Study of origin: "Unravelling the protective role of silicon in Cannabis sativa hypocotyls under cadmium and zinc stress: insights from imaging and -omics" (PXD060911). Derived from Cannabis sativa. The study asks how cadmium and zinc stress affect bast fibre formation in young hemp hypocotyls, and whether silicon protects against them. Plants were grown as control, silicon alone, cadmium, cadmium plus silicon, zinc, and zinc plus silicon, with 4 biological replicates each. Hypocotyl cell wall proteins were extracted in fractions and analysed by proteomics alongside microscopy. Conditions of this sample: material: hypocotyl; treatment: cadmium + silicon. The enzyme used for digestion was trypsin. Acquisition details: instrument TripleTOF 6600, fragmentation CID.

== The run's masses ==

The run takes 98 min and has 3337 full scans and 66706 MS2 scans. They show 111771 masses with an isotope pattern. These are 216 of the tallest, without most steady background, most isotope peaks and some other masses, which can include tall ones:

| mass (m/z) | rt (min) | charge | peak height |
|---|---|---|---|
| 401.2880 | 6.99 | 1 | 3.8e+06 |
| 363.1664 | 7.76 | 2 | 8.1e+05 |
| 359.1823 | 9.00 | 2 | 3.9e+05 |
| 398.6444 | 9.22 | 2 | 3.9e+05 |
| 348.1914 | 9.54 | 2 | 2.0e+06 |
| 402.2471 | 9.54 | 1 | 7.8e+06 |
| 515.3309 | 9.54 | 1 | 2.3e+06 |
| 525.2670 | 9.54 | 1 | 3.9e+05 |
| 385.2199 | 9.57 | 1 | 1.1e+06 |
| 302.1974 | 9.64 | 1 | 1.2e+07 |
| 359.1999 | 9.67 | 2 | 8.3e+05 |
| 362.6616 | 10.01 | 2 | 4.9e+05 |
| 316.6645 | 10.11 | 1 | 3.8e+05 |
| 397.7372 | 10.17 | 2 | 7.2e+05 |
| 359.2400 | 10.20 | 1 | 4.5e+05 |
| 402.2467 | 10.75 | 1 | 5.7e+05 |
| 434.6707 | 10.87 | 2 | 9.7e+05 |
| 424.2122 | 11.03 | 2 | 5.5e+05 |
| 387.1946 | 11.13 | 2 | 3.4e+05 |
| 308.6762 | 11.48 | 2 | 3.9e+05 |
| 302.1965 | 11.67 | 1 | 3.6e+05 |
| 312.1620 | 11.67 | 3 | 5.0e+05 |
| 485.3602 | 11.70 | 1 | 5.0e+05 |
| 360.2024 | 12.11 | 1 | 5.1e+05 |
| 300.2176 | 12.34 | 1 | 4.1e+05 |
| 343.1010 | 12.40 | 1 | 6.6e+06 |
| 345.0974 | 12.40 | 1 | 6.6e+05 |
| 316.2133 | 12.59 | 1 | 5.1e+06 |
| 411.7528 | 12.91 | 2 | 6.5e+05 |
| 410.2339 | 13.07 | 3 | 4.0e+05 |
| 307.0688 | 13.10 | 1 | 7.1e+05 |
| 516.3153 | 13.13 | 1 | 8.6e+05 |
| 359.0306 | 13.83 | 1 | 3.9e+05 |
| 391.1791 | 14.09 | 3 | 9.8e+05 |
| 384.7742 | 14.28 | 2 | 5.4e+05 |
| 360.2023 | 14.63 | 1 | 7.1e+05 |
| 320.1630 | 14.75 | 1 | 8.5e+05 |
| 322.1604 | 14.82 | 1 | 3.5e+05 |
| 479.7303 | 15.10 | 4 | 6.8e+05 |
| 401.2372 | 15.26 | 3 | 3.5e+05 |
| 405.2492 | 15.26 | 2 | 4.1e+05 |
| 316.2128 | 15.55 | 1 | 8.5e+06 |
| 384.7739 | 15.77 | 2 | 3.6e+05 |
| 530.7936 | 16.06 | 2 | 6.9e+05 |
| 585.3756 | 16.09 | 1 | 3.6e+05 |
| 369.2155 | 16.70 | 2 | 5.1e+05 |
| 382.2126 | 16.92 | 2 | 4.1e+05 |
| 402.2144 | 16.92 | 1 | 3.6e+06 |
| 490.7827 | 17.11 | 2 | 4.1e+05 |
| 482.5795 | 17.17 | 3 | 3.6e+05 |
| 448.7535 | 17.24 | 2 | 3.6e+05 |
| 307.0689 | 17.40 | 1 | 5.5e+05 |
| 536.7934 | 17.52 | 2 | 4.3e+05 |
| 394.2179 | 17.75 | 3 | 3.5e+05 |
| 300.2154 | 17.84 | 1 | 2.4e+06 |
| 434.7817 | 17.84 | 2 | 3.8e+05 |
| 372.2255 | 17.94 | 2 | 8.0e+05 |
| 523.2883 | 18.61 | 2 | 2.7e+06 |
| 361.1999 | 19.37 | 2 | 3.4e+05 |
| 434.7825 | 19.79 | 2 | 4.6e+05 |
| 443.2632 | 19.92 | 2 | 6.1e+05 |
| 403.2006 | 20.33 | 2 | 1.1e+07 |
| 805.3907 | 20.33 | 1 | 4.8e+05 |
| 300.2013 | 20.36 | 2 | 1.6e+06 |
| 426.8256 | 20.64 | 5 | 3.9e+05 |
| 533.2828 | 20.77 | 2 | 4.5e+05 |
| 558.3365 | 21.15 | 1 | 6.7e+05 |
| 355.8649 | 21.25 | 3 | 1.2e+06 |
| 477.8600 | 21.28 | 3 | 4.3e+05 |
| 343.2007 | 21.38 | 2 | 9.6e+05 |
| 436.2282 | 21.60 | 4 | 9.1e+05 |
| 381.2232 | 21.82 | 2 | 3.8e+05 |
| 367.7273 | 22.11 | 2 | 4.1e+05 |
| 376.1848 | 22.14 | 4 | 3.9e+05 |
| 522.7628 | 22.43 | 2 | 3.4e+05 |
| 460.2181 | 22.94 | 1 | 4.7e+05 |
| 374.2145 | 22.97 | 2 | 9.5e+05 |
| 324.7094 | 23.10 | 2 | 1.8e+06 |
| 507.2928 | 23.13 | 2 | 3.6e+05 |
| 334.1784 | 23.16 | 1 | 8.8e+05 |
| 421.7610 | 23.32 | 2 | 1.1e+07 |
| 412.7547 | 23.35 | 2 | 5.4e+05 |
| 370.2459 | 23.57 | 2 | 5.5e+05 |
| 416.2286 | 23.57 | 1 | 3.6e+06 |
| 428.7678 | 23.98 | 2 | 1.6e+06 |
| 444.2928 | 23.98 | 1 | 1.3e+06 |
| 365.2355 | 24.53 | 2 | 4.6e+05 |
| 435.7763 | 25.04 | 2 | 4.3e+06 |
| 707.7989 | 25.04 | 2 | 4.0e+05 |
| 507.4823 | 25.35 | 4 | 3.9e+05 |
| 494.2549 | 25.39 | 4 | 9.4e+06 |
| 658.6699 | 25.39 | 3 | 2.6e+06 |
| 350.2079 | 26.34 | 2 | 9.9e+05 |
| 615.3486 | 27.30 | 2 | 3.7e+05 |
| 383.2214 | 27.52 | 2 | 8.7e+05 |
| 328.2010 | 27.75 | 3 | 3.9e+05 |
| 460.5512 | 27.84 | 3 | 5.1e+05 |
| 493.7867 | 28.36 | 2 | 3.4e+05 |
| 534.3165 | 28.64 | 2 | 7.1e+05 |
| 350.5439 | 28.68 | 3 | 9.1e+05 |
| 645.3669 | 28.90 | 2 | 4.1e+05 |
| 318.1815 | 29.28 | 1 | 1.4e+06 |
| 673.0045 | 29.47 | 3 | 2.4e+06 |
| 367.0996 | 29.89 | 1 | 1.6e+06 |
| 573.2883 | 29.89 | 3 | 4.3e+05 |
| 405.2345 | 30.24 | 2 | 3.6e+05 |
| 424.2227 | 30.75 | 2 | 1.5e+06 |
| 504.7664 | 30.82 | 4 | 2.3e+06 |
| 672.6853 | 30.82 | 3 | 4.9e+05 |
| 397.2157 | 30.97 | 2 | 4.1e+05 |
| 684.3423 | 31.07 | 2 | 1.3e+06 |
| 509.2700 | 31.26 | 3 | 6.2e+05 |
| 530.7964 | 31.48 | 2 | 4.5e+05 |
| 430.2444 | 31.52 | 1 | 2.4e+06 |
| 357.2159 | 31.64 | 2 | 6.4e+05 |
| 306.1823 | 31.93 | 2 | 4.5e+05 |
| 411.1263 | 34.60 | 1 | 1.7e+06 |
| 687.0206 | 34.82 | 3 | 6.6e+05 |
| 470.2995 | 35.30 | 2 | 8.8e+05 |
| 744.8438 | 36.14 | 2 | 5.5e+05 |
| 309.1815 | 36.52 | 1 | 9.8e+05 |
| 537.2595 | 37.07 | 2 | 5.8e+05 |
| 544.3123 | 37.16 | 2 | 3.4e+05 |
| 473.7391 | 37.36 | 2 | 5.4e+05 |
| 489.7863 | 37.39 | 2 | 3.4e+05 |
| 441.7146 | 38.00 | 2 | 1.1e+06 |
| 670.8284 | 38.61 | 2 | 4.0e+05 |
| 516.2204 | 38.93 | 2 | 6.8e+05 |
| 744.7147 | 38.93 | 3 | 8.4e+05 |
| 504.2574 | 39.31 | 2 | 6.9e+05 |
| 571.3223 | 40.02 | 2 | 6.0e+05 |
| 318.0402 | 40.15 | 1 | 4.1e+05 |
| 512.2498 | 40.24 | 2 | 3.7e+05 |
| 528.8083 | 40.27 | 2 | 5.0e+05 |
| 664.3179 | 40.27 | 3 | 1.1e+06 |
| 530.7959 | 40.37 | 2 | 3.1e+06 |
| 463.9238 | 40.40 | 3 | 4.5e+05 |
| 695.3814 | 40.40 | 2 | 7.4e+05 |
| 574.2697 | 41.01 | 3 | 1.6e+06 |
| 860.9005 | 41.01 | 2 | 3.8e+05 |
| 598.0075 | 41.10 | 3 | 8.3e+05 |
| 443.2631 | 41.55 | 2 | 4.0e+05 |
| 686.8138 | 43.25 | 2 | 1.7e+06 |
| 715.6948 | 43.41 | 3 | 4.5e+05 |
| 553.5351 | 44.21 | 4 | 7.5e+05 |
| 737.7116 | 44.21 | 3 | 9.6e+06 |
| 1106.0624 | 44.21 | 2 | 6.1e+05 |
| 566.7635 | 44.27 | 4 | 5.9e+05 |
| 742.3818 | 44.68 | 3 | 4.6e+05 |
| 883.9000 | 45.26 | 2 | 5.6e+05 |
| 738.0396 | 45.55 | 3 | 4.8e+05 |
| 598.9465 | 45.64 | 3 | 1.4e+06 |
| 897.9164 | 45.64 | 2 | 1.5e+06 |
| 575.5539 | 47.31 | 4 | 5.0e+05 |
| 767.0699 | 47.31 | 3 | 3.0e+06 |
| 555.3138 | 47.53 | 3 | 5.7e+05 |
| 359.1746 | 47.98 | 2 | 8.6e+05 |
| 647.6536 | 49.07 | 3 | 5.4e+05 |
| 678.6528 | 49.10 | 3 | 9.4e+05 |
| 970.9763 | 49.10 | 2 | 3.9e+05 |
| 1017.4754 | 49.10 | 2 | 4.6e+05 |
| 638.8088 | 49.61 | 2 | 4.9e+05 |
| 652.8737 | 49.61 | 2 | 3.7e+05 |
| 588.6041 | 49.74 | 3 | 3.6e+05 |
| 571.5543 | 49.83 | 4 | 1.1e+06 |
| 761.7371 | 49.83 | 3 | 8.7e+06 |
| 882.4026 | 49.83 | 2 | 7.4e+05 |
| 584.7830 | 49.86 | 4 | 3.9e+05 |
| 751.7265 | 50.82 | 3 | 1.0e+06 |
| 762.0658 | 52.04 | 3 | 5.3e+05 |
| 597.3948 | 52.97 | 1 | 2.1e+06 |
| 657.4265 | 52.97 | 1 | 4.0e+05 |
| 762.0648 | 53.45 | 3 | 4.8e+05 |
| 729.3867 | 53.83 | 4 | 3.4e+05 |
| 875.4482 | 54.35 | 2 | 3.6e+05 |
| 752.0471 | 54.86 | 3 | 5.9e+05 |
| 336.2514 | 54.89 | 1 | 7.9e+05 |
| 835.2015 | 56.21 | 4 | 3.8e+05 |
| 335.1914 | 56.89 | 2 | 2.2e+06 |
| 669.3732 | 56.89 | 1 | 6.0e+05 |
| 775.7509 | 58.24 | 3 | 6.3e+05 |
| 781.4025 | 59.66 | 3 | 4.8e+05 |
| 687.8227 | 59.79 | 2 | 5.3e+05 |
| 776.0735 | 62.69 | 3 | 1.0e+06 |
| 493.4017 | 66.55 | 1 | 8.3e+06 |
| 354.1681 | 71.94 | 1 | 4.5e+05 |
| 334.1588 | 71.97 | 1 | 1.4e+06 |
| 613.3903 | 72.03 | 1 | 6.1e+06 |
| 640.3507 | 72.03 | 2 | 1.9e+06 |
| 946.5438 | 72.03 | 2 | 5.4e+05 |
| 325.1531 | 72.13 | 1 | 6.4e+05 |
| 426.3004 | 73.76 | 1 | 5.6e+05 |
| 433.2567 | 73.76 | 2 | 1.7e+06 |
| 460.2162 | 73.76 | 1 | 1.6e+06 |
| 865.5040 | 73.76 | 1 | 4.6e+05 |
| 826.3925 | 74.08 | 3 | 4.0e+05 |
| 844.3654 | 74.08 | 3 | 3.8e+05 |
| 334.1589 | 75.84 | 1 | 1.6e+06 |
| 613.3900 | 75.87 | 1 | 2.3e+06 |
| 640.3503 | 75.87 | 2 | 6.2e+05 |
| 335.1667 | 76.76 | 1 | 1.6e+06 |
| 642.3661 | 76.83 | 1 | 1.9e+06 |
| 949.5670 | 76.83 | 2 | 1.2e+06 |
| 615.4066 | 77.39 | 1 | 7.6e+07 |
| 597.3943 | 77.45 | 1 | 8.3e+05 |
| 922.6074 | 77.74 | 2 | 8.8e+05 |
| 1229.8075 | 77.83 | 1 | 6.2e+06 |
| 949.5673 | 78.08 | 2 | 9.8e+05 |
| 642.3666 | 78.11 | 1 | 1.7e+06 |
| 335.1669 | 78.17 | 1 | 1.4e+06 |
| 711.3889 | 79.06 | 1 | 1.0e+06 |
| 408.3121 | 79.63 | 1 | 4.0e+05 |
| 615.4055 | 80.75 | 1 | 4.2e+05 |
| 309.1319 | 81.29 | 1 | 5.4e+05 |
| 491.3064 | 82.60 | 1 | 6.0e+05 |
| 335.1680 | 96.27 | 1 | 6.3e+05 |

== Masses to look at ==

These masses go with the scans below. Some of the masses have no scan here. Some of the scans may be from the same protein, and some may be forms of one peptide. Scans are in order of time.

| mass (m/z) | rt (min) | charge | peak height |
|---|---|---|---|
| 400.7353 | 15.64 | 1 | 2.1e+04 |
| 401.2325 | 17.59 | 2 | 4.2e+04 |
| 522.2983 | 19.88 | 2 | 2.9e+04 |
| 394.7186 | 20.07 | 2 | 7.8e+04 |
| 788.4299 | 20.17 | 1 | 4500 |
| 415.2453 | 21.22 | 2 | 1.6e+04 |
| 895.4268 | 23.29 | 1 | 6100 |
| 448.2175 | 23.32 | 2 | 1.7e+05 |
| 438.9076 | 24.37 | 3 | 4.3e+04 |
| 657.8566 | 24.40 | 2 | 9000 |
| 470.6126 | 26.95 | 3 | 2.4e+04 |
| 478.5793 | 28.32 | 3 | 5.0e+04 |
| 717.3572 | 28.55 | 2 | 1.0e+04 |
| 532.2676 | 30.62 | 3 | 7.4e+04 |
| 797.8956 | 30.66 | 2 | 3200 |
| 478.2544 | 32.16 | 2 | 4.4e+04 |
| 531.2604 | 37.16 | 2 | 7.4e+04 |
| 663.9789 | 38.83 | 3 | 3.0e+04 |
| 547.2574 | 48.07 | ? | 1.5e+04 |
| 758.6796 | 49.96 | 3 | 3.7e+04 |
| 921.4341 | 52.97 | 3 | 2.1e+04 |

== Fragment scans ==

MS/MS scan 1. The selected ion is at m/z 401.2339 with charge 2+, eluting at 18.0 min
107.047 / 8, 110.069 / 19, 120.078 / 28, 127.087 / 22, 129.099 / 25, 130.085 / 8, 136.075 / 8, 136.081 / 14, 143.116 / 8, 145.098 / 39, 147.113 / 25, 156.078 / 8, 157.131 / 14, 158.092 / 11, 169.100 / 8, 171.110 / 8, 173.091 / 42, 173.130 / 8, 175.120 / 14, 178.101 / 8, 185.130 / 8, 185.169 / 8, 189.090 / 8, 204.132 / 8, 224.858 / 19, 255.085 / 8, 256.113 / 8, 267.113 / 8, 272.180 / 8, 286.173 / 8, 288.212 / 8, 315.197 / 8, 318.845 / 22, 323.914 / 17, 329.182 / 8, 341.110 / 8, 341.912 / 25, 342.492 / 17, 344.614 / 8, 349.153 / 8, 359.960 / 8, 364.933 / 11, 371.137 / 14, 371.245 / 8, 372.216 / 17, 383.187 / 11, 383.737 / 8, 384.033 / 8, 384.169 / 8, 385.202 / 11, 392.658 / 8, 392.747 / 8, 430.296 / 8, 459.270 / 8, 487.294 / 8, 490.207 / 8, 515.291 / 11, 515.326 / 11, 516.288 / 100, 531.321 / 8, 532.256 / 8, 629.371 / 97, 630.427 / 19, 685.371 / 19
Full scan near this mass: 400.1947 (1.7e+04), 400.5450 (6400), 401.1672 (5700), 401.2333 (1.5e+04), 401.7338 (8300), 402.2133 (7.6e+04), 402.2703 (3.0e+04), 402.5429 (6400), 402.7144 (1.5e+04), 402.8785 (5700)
Annotation: 516.288 = y5; 629.371 = y6; 173.091 = b2; 145.098 = a2; 175.120 = y1; 158.092 = y1-NH3; 286.173 = b3; 459.270 = y4
Proposed peptide: TALGLNGR
Probability: 90%
Other contenders: none in contention

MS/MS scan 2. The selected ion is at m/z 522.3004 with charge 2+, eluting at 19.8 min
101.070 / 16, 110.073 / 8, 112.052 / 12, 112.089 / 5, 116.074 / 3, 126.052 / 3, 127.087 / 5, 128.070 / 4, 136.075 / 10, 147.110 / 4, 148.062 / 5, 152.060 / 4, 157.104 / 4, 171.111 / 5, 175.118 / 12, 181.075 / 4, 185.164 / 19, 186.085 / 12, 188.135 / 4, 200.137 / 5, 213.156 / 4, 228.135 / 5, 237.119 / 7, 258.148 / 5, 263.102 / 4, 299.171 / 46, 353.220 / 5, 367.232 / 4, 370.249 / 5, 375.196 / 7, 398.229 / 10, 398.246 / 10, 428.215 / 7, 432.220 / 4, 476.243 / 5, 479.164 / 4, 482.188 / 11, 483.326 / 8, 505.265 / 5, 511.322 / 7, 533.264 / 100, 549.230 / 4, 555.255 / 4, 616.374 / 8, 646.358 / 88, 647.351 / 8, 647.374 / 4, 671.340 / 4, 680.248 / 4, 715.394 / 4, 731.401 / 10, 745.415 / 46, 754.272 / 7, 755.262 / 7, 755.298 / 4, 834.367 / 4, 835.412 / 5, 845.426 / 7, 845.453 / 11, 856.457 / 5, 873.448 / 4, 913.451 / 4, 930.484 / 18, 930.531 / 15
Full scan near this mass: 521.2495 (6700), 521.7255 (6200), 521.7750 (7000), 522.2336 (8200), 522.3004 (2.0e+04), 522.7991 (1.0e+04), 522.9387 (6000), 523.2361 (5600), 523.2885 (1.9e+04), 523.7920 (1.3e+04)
Annotation: 533.264 = y5; 646.358 = y6; 299.171 = b3; 745.415 = y7; 185.164 = int(VI-CO); 930.484 = y9; 101.070 = Imm-Q; 175.118 = y1; 186.085 = int(GQ); 483.326 = a5; 375.196 = y3; 511.322 = b5; 171.111 = b2; 200.137 = int(QV-CO); 228.135 = int(QV); 476.243 = y4; 856.457 = y8-NH3; 213.156 = int(VI)
Proposed peptide: IGQVIGTEAR
Probability: 99%
Other contenders: none in contention

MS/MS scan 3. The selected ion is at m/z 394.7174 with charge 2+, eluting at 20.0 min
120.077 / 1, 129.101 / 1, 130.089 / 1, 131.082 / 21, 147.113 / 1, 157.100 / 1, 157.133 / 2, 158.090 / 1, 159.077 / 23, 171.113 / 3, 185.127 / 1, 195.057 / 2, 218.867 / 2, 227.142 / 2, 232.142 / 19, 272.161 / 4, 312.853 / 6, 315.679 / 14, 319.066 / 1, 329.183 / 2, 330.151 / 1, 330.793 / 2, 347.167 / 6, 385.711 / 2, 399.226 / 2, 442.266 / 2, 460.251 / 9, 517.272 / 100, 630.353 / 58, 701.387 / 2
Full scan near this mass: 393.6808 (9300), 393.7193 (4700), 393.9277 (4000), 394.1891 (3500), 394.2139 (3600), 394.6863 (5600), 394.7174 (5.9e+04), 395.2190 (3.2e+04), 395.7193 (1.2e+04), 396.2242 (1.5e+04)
Annotation: 517.272 = y5; 630.353 = y6; 159.077 = b2; 131.082 = a2; 232.142 = y2; 315.679 = y6^2; 460.251 = y4; 347.167 = y3; 272.161 = b3; 171.113 = int(LG); 157.133 = int(AL-CO); 329.183 = b4; 385.711 = p-H2O^2; 442.266 = b5; 701.387 = y7; 399.226 = int(LGLD); 185.127 = int(AL); 158.090 = y1-NH3
Proposed peptide: SALGLDGR
Probability: 99%
Other contenders: none in contention

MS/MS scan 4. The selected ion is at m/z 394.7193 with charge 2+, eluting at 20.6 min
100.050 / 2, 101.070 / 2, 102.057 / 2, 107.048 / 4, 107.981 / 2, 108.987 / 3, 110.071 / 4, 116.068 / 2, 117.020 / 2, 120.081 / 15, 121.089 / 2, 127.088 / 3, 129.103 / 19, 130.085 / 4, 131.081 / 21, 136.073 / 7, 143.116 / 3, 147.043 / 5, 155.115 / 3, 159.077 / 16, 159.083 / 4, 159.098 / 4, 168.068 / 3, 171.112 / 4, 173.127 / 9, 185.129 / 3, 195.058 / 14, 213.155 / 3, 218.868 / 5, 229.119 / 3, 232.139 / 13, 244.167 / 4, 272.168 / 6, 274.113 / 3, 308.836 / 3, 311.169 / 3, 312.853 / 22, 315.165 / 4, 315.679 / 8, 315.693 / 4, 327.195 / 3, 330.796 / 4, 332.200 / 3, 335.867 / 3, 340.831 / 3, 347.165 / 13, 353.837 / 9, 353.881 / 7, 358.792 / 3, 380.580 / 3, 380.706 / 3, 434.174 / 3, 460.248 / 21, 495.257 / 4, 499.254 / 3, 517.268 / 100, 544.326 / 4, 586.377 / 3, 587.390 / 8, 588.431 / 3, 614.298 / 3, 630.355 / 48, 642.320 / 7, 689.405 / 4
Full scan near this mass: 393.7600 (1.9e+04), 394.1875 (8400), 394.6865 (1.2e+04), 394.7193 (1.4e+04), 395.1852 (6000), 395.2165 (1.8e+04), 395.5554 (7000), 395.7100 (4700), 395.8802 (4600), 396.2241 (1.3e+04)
The same precursor as scan 3. The peaks in common include that scan's b2, y2, y3, y4, y5, y6 and y6^2.
Annotation: 517.268 = y5; 630.355 = y6; 460.248 = y4; 131.081 = a2; 159.077 = b2; 232.139 = y2; 347.165 = y3; 315.679 = y6^2; 171.112 = int(LG); 244.167 = a3; 143.116 = int(LG-CO); 185.129 = int(AL); 311.169 = b4-H2O; 499.254 = y5-H2O
Proposed peptide: SALGLDGR
Probability: 99%
Other contenders: none in contention

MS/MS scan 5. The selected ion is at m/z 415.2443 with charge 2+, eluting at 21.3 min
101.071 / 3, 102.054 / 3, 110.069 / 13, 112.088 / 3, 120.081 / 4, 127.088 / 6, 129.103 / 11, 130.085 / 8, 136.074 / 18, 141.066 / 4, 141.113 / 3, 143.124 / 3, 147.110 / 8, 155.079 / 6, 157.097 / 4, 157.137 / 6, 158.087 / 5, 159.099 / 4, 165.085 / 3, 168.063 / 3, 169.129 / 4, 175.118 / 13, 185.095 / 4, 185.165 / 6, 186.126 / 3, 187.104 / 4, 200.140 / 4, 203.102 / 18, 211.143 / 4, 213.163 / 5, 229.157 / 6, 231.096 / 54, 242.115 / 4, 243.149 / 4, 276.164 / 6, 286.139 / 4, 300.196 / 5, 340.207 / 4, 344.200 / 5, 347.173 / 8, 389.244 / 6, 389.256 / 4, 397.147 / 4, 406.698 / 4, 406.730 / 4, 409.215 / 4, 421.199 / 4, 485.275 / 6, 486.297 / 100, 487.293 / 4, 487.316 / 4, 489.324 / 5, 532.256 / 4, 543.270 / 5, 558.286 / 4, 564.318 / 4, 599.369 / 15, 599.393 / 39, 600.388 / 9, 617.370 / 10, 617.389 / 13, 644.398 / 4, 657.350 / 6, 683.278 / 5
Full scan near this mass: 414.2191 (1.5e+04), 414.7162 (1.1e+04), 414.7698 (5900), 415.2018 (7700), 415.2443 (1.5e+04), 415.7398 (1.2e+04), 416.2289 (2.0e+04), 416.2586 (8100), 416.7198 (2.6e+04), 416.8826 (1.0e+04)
Annotation: 486.297 = y4; 231.096 = b2; 599.393 = y5; 203.102 = a2; 175.118 = y1; 276.164 = y2; 300.196 = y5^2; 211.143 = int(LP); 389.256 = y3; 406.730 = p-NH3^2; 102.054 = Imm-E
Proposed peptide: TELPITR
Probability: 98%
Other contenders: none in contention

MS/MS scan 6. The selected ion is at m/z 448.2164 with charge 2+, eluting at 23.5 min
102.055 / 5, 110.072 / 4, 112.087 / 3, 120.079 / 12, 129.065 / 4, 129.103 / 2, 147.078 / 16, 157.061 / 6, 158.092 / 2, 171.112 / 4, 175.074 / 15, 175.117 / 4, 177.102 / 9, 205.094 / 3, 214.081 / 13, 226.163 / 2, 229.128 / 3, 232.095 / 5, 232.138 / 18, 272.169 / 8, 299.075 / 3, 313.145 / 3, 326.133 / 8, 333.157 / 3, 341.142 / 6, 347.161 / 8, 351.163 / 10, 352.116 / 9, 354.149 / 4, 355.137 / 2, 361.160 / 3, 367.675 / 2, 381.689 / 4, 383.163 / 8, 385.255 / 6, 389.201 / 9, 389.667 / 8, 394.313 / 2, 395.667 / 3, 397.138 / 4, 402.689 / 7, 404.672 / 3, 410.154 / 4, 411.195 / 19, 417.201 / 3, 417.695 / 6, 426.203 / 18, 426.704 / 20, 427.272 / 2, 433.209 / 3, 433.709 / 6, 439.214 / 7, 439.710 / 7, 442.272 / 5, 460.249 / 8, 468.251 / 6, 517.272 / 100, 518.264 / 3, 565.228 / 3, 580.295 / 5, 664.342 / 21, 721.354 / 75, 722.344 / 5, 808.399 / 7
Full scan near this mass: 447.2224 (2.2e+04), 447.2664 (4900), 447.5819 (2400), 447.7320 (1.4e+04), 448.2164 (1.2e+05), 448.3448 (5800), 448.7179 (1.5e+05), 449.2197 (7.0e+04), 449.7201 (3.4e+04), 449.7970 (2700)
Annotation: 517.272 = y5; 721.354 = y7; 664.342 = y6; 232.138 = y2; 147.078 = a2; 175.074 = b2; 214.081 = b3-H2O; 120.079 = Imm-F; 460.249 = y4; 347.161 = y3; 439.214 = p-H2O^2; 808.399 = y8; 439.710 = p-NH3^2; 157.061 = b2-H2O; 232.095 = b3; 175.117 = y1; 171.112 = int(GL); 433.209 = int(FGLD); 112.087 = Imm-R-NH3; 158.092 = y1-NH3
Proposed peptide: SSGFGLDGR
Probability: 99%
Other contenders: none in contention

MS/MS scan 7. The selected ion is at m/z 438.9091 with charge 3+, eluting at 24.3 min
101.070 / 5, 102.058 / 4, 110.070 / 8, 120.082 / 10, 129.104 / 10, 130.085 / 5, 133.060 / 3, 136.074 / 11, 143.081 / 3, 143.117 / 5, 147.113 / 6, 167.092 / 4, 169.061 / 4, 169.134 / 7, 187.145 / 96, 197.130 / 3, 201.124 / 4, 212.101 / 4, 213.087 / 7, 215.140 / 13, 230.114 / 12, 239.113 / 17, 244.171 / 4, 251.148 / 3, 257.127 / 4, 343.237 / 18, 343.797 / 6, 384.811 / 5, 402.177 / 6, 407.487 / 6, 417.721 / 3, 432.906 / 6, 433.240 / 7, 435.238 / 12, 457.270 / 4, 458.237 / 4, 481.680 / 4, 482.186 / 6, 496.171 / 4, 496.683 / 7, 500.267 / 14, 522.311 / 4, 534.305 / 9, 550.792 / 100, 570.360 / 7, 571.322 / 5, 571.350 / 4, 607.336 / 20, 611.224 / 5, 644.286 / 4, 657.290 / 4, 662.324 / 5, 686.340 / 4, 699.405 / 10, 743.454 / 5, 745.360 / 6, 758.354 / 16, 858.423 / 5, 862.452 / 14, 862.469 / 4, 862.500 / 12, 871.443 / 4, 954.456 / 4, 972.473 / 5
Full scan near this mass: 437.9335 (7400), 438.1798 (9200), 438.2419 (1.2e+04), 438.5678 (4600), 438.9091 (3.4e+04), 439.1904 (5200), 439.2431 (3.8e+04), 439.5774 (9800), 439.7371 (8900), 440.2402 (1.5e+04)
Annotation: 550.792 = y9^2; 187.145 = a2; 607.336 = y10^2; 343.237 = y3; 239.113 = int(TH); 500.267 = y8^2; 215.140 = b2; 435.238 = b4-H2O; 136.074 = Imm-Y; 699.405 = y6; 110.070 = Imm-H; 570.360 = y5; 433.240 = p-NH3^3; 147.113 = y1; 402.177 = int(THY); 432.906 = p-H2O^3; 745.360 = b6; 130.085 = y1-NH3; 972.473 = b8; 858.423 = b7; 457.270 = y4; 862.469 = y7; 954.456 = b8-H2O; 197.130 = b2-H2O
Proposed peptide: TLTHYELNPVK
Probability: 99%
Other contenders: none in contention

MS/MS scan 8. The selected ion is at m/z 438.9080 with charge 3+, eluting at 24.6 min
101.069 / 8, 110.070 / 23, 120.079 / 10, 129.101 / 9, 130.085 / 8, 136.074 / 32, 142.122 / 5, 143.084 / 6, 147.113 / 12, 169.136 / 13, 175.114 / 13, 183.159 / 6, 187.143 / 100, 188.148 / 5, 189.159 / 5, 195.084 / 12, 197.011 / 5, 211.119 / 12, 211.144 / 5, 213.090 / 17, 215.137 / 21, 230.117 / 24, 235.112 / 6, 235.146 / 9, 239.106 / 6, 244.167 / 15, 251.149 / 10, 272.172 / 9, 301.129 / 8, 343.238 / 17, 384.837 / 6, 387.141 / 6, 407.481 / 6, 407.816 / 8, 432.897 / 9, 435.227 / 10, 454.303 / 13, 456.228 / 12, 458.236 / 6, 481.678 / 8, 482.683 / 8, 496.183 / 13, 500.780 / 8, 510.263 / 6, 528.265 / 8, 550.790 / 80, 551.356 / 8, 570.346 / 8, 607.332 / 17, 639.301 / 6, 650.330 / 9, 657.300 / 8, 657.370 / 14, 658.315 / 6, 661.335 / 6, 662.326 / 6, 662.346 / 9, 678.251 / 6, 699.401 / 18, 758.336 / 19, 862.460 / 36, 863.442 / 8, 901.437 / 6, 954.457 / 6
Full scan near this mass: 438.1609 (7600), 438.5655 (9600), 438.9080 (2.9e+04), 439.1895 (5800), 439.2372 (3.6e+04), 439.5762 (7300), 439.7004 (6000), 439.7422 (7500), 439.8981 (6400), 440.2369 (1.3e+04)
Same precursor as scan 7 and at about the same time. Shared peaks include scan 7's b2, y1, y3, y6, y7, y9^2 and y10^2.
Annotation: 187.143 = a2; 550.790 = y9^2; 862.460 = y7; 136.074 = Imm-Y; 110.070 = Imm-H; 215.137 = b2; 699.401 = y6; 343.238 = y3; 607.332 = y10^2; 147.113 = y1; 435.227 = b4-H2O; 129.101 = y1-H2O; 432.897 = p-H2O^3; 130.085 = y1-NH3; 301.129 = int(HY); 954.457 = b8-H2O; 188.148 = a2 iso1
Proposed peptide: TLTHYELNPVK
Probability: 99%
Other contenders: none in contention

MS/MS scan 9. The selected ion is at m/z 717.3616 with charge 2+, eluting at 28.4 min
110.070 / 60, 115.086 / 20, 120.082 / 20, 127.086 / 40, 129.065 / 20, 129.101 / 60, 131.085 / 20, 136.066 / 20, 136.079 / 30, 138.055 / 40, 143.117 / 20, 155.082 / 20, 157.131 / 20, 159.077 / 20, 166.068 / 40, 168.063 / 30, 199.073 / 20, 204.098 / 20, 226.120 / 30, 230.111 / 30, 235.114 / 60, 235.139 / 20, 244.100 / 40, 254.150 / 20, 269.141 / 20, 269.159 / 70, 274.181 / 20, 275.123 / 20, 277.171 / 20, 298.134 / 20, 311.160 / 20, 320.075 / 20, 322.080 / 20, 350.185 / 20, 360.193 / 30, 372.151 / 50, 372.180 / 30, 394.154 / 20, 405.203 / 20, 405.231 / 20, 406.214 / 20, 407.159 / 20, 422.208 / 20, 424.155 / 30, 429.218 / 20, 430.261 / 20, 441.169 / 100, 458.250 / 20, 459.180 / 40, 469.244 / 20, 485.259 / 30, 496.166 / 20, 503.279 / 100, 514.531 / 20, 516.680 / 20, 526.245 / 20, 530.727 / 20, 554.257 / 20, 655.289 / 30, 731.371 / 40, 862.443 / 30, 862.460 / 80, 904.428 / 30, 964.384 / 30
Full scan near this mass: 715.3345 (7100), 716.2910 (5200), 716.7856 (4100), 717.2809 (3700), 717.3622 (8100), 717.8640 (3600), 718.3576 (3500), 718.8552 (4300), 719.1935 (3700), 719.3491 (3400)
Annotation: 441.169 = b4-H2O; 503.279 = y4; 862.460 = y7; 269.159 = y2; 110.070 = Imm-H; 372.151 = b3; 459.180 = b4; 360.193 = int(PVY); 485.259 = y4-H2O; 406.214 = y3; 554.257 = b5-H2O
Proposed peptide: NEQSIPVYPHHL
Probability: 98%
Other contenders: none in contention

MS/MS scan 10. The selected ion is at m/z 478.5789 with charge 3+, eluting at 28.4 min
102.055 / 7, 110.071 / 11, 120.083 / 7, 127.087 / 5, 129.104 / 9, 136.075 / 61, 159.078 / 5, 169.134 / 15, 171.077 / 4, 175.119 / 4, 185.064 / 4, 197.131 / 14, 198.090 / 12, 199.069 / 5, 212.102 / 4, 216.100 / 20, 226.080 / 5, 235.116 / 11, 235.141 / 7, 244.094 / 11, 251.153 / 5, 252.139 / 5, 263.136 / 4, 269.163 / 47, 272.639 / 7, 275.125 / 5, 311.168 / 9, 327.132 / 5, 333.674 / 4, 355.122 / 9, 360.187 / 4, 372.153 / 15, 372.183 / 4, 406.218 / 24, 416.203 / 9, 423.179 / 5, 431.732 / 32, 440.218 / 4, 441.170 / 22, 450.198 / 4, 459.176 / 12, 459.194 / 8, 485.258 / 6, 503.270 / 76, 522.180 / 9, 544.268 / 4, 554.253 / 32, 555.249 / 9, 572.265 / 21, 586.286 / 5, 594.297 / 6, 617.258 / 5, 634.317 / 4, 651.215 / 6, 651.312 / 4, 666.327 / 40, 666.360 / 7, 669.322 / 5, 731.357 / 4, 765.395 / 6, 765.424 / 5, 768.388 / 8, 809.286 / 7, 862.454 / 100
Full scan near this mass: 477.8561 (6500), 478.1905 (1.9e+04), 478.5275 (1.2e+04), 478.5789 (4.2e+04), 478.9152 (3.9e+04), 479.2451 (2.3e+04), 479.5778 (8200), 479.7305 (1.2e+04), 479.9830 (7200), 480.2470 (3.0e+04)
The same neutral mass as scan 9, in a different charge state and at about the same time. The peaks in common include that scan's b3, b4, y2, y3, y4 and y7.
Annotation: 862.454 = y7; 503.270 = y4; 136.075 = Imm-Y; 269.163 = y2; 666.327 = y5; 554.253 = b5-H2O; 431.732 = y7^2; 406.218 = y3; 441.170 = b4-H2O; 572.265 = b5; 216.100 = a2; 372.153 = b3; 459.176 = b4; 244.094 = b2; 110.071 = Imm-H; 355.122 = b3-NH3; 555.249 = b5-NH3; 768.388 = b7; 102.055 = Imm-E; 485.258 = y4-H2O; 765.395 = y6; 252.139 = y4^2; 226.080 = b2-H2O; 275.125 = int(HH); 669.322 = b6; 333.674 = y5^2; 544.268 = a5; 651.312 = b6-H2O; 731.357 = int(PVYPHH)
Proposed peptide: NEQSIPVYPHHL
Probability: 99%
Other contenders: none in contention

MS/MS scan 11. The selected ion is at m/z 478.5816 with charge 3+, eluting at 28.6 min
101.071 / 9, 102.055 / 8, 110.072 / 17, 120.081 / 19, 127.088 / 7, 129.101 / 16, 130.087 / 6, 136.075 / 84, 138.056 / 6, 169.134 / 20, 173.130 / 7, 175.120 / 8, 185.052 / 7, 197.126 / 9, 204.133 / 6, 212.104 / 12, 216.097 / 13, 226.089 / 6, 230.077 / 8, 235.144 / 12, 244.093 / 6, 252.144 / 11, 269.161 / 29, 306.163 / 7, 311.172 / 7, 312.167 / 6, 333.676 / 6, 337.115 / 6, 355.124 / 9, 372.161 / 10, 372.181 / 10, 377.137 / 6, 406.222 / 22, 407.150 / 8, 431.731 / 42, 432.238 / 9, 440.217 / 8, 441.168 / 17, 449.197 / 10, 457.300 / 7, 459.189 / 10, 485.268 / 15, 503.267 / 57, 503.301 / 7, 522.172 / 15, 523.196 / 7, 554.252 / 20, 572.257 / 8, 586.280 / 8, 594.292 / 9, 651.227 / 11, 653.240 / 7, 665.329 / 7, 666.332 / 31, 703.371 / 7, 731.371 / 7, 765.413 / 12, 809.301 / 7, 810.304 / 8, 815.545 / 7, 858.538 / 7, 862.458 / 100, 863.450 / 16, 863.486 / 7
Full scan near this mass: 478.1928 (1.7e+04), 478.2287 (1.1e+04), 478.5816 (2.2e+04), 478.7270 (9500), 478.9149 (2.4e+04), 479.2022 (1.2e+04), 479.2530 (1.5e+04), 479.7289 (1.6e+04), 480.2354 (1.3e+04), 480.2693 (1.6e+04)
Same precursor as scan 10 and at about the same time. The peaks in common include that scan's y2, y3, y4, y4^2, y5, y5^2, y7 and y7^2.
Annotation: 862.458 = y7; 136.075 = Imm-Y; 503.267 = y4; 431.731 = y7^2; 666.332 = y5; 269.161 = y2; 406.222 = y3; 554.252 = b5-H2O; 110.072 = Imm-H; 441.168 = b4-H2O; 216.097 = a2; 765.413 = y6; 252.144 = y4^2; 372.181 = int(PHH); 459.189 = b4; 101.071 = Imm-Q; 355.124 = b3-NH3; 102.055 = Imm-E; 572.257 = b5; 244.093 = b2; 333.676 = y5^2
Proposed peptide: NEQSIPVYPHHL
Probability: 99%
Other contenders: none in contention

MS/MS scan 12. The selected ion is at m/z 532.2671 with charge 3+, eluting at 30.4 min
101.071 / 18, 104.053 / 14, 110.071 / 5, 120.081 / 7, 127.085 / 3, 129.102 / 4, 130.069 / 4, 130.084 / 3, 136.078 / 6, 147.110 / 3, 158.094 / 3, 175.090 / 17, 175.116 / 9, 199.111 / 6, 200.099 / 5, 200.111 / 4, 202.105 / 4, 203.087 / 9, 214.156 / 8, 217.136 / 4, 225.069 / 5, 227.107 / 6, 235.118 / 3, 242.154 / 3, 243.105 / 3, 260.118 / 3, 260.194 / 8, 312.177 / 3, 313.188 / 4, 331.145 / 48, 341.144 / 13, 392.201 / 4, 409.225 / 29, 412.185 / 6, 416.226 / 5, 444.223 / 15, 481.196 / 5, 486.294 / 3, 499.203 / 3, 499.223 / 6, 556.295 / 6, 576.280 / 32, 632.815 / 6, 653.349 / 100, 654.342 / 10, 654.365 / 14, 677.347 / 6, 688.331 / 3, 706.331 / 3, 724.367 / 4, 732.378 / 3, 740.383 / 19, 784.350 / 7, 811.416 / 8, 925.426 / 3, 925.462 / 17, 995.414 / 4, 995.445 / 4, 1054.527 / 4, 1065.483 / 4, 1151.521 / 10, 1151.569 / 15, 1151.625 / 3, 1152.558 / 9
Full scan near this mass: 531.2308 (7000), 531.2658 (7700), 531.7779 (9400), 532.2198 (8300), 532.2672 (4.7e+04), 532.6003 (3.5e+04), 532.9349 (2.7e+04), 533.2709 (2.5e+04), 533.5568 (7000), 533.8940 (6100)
Annotation: 653.349 = y5; 331.145 = b3; 576.280 = y10^2; 409.225 = y3; 740.383 = y6; 101.071 = Imm-Q; 175.090 = a2; 925.462 = y8; 444.223 = b4; 1151.569 = y10; 104.053 = Imm-M; 341.144 = int(PEN); 175.116 = y1; 203.087 = b2; 811.416 = y7; 120.081 = Imm-F; 784.350 = b7; 556.295 = y4; 632.815 = y11^2; 110.071 = Imm-H; 313.188 = int(AQI); 1054.527 = y9; 392.201 = y3-NH3; 158.094 = y1-NH3; 235.118 = int(PH); 312.177 = y2; 688.331 = y12-NH3^2; 732.378 = y13^2; 925.426 = b9-NH3
Proposed peptide: MAQIPENASPFPHR
Probability: 99%
Other contenders: none in contention

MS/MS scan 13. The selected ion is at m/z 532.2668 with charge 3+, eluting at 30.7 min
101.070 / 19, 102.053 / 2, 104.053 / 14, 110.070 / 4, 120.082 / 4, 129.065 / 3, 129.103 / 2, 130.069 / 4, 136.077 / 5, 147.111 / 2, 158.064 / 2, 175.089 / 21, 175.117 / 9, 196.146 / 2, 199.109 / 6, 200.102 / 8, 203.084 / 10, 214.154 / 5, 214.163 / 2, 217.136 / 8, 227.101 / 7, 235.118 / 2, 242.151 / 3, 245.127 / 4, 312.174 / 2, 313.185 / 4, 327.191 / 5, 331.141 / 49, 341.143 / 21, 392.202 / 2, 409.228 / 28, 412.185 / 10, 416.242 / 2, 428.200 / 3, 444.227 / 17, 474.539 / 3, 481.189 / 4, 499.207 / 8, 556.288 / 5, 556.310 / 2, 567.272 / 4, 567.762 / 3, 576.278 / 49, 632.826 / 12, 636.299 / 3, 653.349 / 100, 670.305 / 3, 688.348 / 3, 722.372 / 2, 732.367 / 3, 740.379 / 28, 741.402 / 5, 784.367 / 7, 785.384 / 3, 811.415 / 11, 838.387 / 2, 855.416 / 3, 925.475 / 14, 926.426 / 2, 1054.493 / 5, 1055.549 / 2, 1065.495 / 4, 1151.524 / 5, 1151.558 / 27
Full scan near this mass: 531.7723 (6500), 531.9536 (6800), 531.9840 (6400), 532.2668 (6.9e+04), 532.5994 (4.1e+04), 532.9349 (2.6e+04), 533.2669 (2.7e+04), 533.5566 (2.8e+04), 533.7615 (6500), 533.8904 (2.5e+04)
The same precursor as scan 12 and at about the same time. Shared peaks include scan 12's y5, y6, y7, y8, y10, y10^2, y11^2 and y13^2.
Annotation: 653.349 = y5; 576.278 = y10^2; 331.141 = b3; 740.379 = y6; 409.228 = y3; 1151.558 = y10; 341.143 = int(PEN); 175.089 = a2; 101.070 = Imm-Q; 444.227 = b4; 104.053 = Imm-M; 925.475 = y8; 632.826 = y11^2; 811.415 = y7; 203.084 = b2; 175.117 = y1; 200.102 = int(AQ); 784.367 = b7; 227.101 = int(PE); 199.109 = int(PE-CO); 214.154 = int(QI-CO); 1054.493 = y9; 313.185 = int(AQI); 567.272 = y10-H2O^2; 110.070 = Imm-H; 120.082 = Imm-F; 245.127 = int(PF); 855.416 = b8; 242.151 = int(QI); 567.762 = y10-NH3^2; 732.367 = y13^2; 688.348 = y12-NH3^2; 312.174 = y2; 392.202 = y3-NH3; 556.310 = y4; 722.372 = y6-H2O; 838.387 = b8-NH3; 102.053 = Imm-E; 235.118 = int(PH)
Proposed peptide: MAQIPENASPFPHR
Probability: 99%
Other contenders: none in contention

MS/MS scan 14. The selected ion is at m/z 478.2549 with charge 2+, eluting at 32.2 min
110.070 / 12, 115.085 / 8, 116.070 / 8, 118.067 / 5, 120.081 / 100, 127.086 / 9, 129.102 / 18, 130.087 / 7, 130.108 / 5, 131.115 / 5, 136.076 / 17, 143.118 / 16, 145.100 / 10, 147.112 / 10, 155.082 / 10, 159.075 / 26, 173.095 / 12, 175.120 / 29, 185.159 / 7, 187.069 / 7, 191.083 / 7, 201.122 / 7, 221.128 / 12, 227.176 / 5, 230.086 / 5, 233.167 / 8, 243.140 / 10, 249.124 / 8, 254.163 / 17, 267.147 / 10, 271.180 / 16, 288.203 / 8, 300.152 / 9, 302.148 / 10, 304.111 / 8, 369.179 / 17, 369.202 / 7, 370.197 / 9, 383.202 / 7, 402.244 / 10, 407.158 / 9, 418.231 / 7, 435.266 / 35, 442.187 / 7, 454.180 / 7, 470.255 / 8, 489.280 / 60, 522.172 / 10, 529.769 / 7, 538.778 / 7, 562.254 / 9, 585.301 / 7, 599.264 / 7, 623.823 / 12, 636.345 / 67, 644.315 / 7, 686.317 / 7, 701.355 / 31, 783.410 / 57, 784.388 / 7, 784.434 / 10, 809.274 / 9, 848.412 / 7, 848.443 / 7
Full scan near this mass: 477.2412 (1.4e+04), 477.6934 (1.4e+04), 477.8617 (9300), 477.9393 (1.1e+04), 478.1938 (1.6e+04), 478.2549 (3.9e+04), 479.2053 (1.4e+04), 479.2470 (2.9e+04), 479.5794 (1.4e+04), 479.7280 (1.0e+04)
Annotation: 120.081 = Imm-F; 636.345 = y5; 489.280 = y4; 783.410 = y6; 175.120 = y1; 173.095 = b2; 221.128 = int(TF-CO); 145.100 = a2; 155.082 = b2-H2O; 302.148 = b3-H2O; 402.244 = y3; 249.124 = int(TF); 383.202 = y6-H2O^2
Proposed peptide: ATFFSVQR
Probability: 99%
Other contenders: none in contention

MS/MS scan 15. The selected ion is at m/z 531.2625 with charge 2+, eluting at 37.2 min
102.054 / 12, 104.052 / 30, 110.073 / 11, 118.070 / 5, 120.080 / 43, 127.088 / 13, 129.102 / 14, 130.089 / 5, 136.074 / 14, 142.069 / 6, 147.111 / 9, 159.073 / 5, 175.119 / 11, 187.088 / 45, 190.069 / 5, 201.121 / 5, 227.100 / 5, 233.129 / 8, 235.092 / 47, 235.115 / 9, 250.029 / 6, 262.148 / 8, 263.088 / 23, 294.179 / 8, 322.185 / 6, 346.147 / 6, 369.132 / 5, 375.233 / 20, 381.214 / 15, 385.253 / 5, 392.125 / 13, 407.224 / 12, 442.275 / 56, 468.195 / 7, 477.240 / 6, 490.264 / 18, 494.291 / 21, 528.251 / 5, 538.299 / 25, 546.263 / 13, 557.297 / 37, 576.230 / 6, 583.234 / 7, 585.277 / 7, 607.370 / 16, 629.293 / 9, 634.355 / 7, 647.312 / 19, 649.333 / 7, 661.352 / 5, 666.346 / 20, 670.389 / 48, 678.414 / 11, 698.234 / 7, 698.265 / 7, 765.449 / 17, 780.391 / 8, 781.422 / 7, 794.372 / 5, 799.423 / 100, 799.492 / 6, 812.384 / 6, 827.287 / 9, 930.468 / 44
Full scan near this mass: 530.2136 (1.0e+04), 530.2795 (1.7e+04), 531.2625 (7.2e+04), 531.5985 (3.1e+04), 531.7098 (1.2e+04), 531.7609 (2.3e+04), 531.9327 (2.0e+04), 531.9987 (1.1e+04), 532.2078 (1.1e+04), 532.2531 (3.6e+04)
Annotation: 799.423 = y7; 442.275 = y4; 670.389 = y6; 235.092 = a2; 930.468 = y8; 557.297 = y5; 104.052 = Imm-M; 263.088 = b2; 392.125 = b3; 102.054 = Imm-E; 175.119 = y1; 781.422 = y7-H2O; 385.253 = y3
Proposed peptide: MMELDGPLR
Probability: 99%
Other contenders: none in contention
Probable co-eluting peptide: HPELSTFNQYLSR (3+), giving 262.148 = y2; 375.233 = y3; 477.240 = b4; 538.299 = y4; 780.391 = y6; 812.384 = b7

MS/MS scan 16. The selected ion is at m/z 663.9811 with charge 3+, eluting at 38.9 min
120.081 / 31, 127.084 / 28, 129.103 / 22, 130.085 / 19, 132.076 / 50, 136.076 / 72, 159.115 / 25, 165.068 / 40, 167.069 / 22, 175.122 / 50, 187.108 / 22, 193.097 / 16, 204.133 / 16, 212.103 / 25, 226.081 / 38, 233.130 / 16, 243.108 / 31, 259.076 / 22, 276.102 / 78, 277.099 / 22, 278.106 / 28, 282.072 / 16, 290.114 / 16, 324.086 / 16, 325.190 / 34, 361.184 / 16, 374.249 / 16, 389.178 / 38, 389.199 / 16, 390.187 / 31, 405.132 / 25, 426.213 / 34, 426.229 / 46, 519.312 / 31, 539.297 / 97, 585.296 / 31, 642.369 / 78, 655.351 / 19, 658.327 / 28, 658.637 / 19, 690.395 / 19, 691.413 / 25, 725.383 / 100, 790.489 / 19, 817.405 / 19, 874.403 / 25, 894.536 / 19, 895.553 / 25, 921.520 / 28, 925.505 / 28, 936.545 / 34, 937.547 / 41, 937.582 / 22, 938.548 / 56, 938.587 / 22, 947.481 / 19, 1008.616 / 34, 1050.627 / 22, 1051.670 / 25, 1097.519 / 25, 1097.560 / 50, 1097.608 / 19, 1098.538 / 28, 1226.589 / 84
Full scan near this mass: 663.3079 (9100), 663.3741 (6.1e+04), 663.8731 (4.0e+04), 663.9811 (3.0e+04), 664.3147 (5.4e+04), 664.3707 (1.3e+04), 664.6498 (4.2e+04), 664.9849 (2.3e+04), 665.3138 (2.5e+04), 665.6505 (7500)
Annotation: 725.383 = y5; 539.297 = y4; 1226.589 = y10; 136.076 = Imm-Y; 175.122 = y1; 1097.560 = y9; 226.081 = b2-NH3; 426.213 = y3; 243.108 = b2; 925.505 = y7; 874.403 = y15^2
Proposed peptide: NQDGYSVEGDSLWLHNR
Probability: 99%
Other contenders: none in contention

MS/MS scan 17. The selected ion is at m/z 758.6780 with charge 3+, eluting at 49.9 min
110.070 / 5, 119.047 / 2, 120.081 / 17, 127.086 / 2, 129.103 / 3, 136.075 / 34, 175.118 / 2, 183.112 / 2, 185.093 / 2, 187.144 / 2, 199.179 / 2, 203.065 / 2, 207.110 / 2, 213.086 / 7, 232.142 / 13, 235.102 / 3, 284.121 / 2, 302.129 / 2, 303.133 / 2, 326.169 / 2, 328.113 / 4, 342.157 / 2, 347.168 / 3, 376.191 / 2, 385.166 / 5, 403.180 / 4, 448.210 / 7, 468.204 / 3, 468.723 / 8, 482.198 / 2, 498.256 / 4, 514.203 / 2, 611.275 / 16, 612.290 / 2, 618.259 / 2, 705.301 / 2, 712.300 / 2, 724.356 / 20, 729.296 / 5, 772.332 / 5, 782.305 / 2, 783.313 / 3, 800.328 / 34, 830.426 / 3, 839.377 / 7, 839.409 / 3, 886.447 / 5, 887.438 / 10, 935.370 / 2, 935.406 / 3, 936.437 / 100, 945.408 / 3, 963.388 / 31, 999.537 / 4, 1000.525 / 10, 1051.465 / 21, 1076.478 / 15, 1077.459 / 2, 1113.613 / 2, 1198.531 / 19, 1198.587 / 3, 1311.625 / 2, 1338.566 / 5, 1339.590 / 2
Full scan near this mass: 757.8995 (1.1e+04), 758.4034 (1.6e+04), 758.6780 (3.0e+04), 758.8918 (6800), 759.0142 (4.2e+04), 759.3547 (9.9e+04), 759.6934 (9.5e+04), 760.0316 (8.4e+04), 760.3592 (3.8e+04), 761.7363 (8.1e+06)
Annotation: 936.437 = y8; 136.075 = Imm-Y; 800.328 = b8; 963.388 = b9; 1051.465 = y9; 724.356 = y6; 1198.531 = y10; 120.081 = Imm-F; 611.275 = y5; 1076.478 = b10; 232.142 = y2; 468.723 = y8^2; 213.086 = int(DP); 839.377 = y7; 448.210 = y4; 110.070 = Imm-H; 729.296 = b7; 772.332 = a8; 1338.566 = b12; 328.113 = int(DPD); 783.313 = b8-NH3; 347.168 = y3; 175.118 = y1; 203.065 = int(DS); 326.169 = int(PDI); 514.203 = b5; 1311.625 = y11; 342.157 = b3; 482.198 = b9^2; 185.093 = int(DP-CO)
Proposed peptide: FGHGDSQAYLFDPDIYTDGR
Probability: 99%
Other contenders: none in contention

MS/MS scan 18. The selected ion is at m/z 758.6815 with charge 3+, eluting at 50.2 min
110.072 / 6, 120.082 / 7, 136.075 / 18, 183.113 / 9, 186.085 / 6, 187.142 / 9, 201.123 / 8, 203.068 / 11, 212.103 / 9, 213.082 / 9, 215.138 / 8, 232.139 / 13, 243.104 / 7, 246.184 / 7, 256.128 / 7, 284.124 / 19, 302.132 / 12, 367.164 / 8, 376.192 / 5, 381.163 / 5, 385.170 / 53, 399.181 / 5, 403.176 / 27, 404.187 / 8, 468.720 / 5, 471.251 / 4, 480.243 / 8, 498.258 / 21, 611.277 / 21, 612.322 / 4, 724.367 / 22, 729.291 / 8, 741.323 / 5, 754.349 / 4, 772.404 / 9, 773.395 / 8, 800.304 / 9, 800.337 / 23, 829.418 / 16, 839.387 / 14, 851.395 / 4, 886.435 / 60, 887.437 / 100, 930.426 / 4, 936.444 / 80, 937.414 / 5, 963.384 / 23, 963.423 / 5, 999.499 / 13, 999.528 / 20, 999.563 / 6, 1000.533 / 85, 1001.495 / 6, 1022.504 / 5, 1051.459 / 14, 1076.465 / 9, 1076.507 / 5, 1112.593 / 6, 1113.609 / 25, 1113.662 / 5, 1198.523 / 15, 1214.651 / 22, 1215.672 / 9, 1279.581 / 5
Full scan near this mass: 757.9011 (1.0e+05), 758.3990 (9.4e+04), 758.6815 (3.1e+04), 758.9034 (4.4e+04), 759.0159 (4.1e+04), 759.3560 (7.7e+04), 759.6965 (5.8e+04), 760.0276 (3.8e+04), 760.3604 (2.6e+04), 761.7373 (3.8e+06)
The same precursor as scan 17 and at about the same time. Recurring here: that scan's y2, y5, y6, y7, y8, y8^2, y9 and y10.
Annotation: 936.444 = y8; 963.384 = b9; 800.337 = b8; 724.367 = y6; 611.277 = y5; 136.075 = Imm-Y; 1198.523 = y10; 839.387 = y7; 1051.459 = y9; 232.139 = y2; 1076.465 = b10; 729.291 = b7; 120.082 = Imm-F; 110.072 = Imm-H; 399.181 = b4; 468.720 = y8^2; 381.163 = b4-H2O
Proposed peptide: FGHGDSQAYLFDPDIYTDGR
Probability: 99%
Other contenders: none in contention

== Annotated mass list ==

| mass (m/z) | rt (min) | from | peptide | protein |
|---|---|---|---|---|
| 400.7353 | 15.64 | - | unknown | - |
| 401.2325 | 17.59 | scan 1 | TALGLNGR | Protein SIEVE ELEMENT OCCLUSION B (A0A7J6IBD9) |
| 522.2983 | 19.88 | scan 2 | IGQVIGTEAR | Fibronectin type III-like domain-containing protein (A0A7J6HHT8) |
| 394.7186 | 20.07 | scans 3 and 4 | SALGLDGR | Protein SIEVE ELEMENT OCCLUSION B (A0A7J6IBD9) |
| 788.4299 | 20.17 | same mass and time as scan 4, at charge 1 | SALGLDGR | Protein SIEVE ELEMENT OCCLUSION B (A0A7J6IBD9) |
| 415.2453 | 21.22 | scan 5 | TELPITR | Fibronectin type III-like domain-containing protein (A0A7J6HHT8) |
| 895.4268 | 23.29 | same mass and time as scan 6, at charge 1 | SSGFGLDGR | Protein SIEVE ELEMENT OCCLUSION B (A0A7J6IBD9) |
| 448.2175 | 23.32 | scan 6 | SSGFGLDGR | Protein SIEVE ELEMENT OCCLUSION B (A0A7J6IBD9) |
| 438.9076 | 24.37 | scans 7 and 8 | TLTHYELNPVK | Purple acid phosphatase (A0A7J6F0B8) |
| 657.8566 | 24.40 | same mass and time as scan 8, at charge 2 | TLTHYELNPVK | Purple acid phosphatase (A0A7J6F0B8) |
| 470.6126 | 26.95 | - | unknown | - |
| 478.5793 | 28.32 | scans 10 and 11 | NEQSIPVYPHHL | FAD-binding PCMH-type domain-containing protein (A0A7J6G992) |
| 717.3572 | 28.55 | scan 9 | NEQSIPVYPHHL | FAD-binding PCMH-type domain-containing protein (A0A7J6G992) |
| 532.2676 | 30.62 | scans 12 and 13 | MAQIPENASPFPHR | FAD-binding PCMH-type domain-containing protein (A0A7J6G992) |
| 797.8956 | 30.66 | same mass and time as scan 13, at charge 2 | MAQIPENASPFPHR | FAD-binding PCMH-type domain-containing protein (A0A7J6G992) |
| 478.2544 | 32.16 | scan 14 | ATFFSVQR | FAD-binding PCMH-type domain-containing protein (A0A7J6G992) |
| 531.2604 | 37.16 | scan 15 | MMELDGPLR | FAD-binding PCMH-type domain-containing protein (A0A7J6G992) |
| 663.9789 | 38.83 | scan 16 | NQDGYSVEGDSLWLHNR | Purple acid phosphatase (A0A7J6F0B8) |
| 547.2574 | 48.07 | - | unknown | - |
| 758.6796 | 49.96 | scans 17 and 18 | FGHGDSQAYLFDPDIYTDGR | FAS1 domain-containing protein (A0A803QIB7) |
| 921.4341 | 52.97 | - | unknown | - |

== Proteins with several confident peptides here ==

- Scans 1, 3, 4 and 6: 3 peptides of Protein SIEVE ELEMENT OCCLUSION B (G4B88_006299, A0A7J6IBD9). These scans cover residues 1592-1600, 1604-1611 and 2441-2448 of its 3116 residues.
- Scans 2 and 5: 2 peptides of Fibronectin type III-like domain-containing protein (G4B88_002724, A0A7J6HHT8). These scans cover residues 64-70 and 150-159 of its 799 residues.
- Scans 7, 8 and 16: 2 peptides of Purple acid phosphatase (G4B88_029128, A0A7J6F0B8). These scans cover residues 180-190 and 442-458 of its 971 residues.
- Scans 9, 10, 11, 12, 13, 14 and 15: 4 peptides of FAD-binding PCMH-type domain-containing protein (G4B88_028767, A0A7J6G992). These scans cover residues 261-268, 403-411, 421-434 and 532-543 of its 543 residues.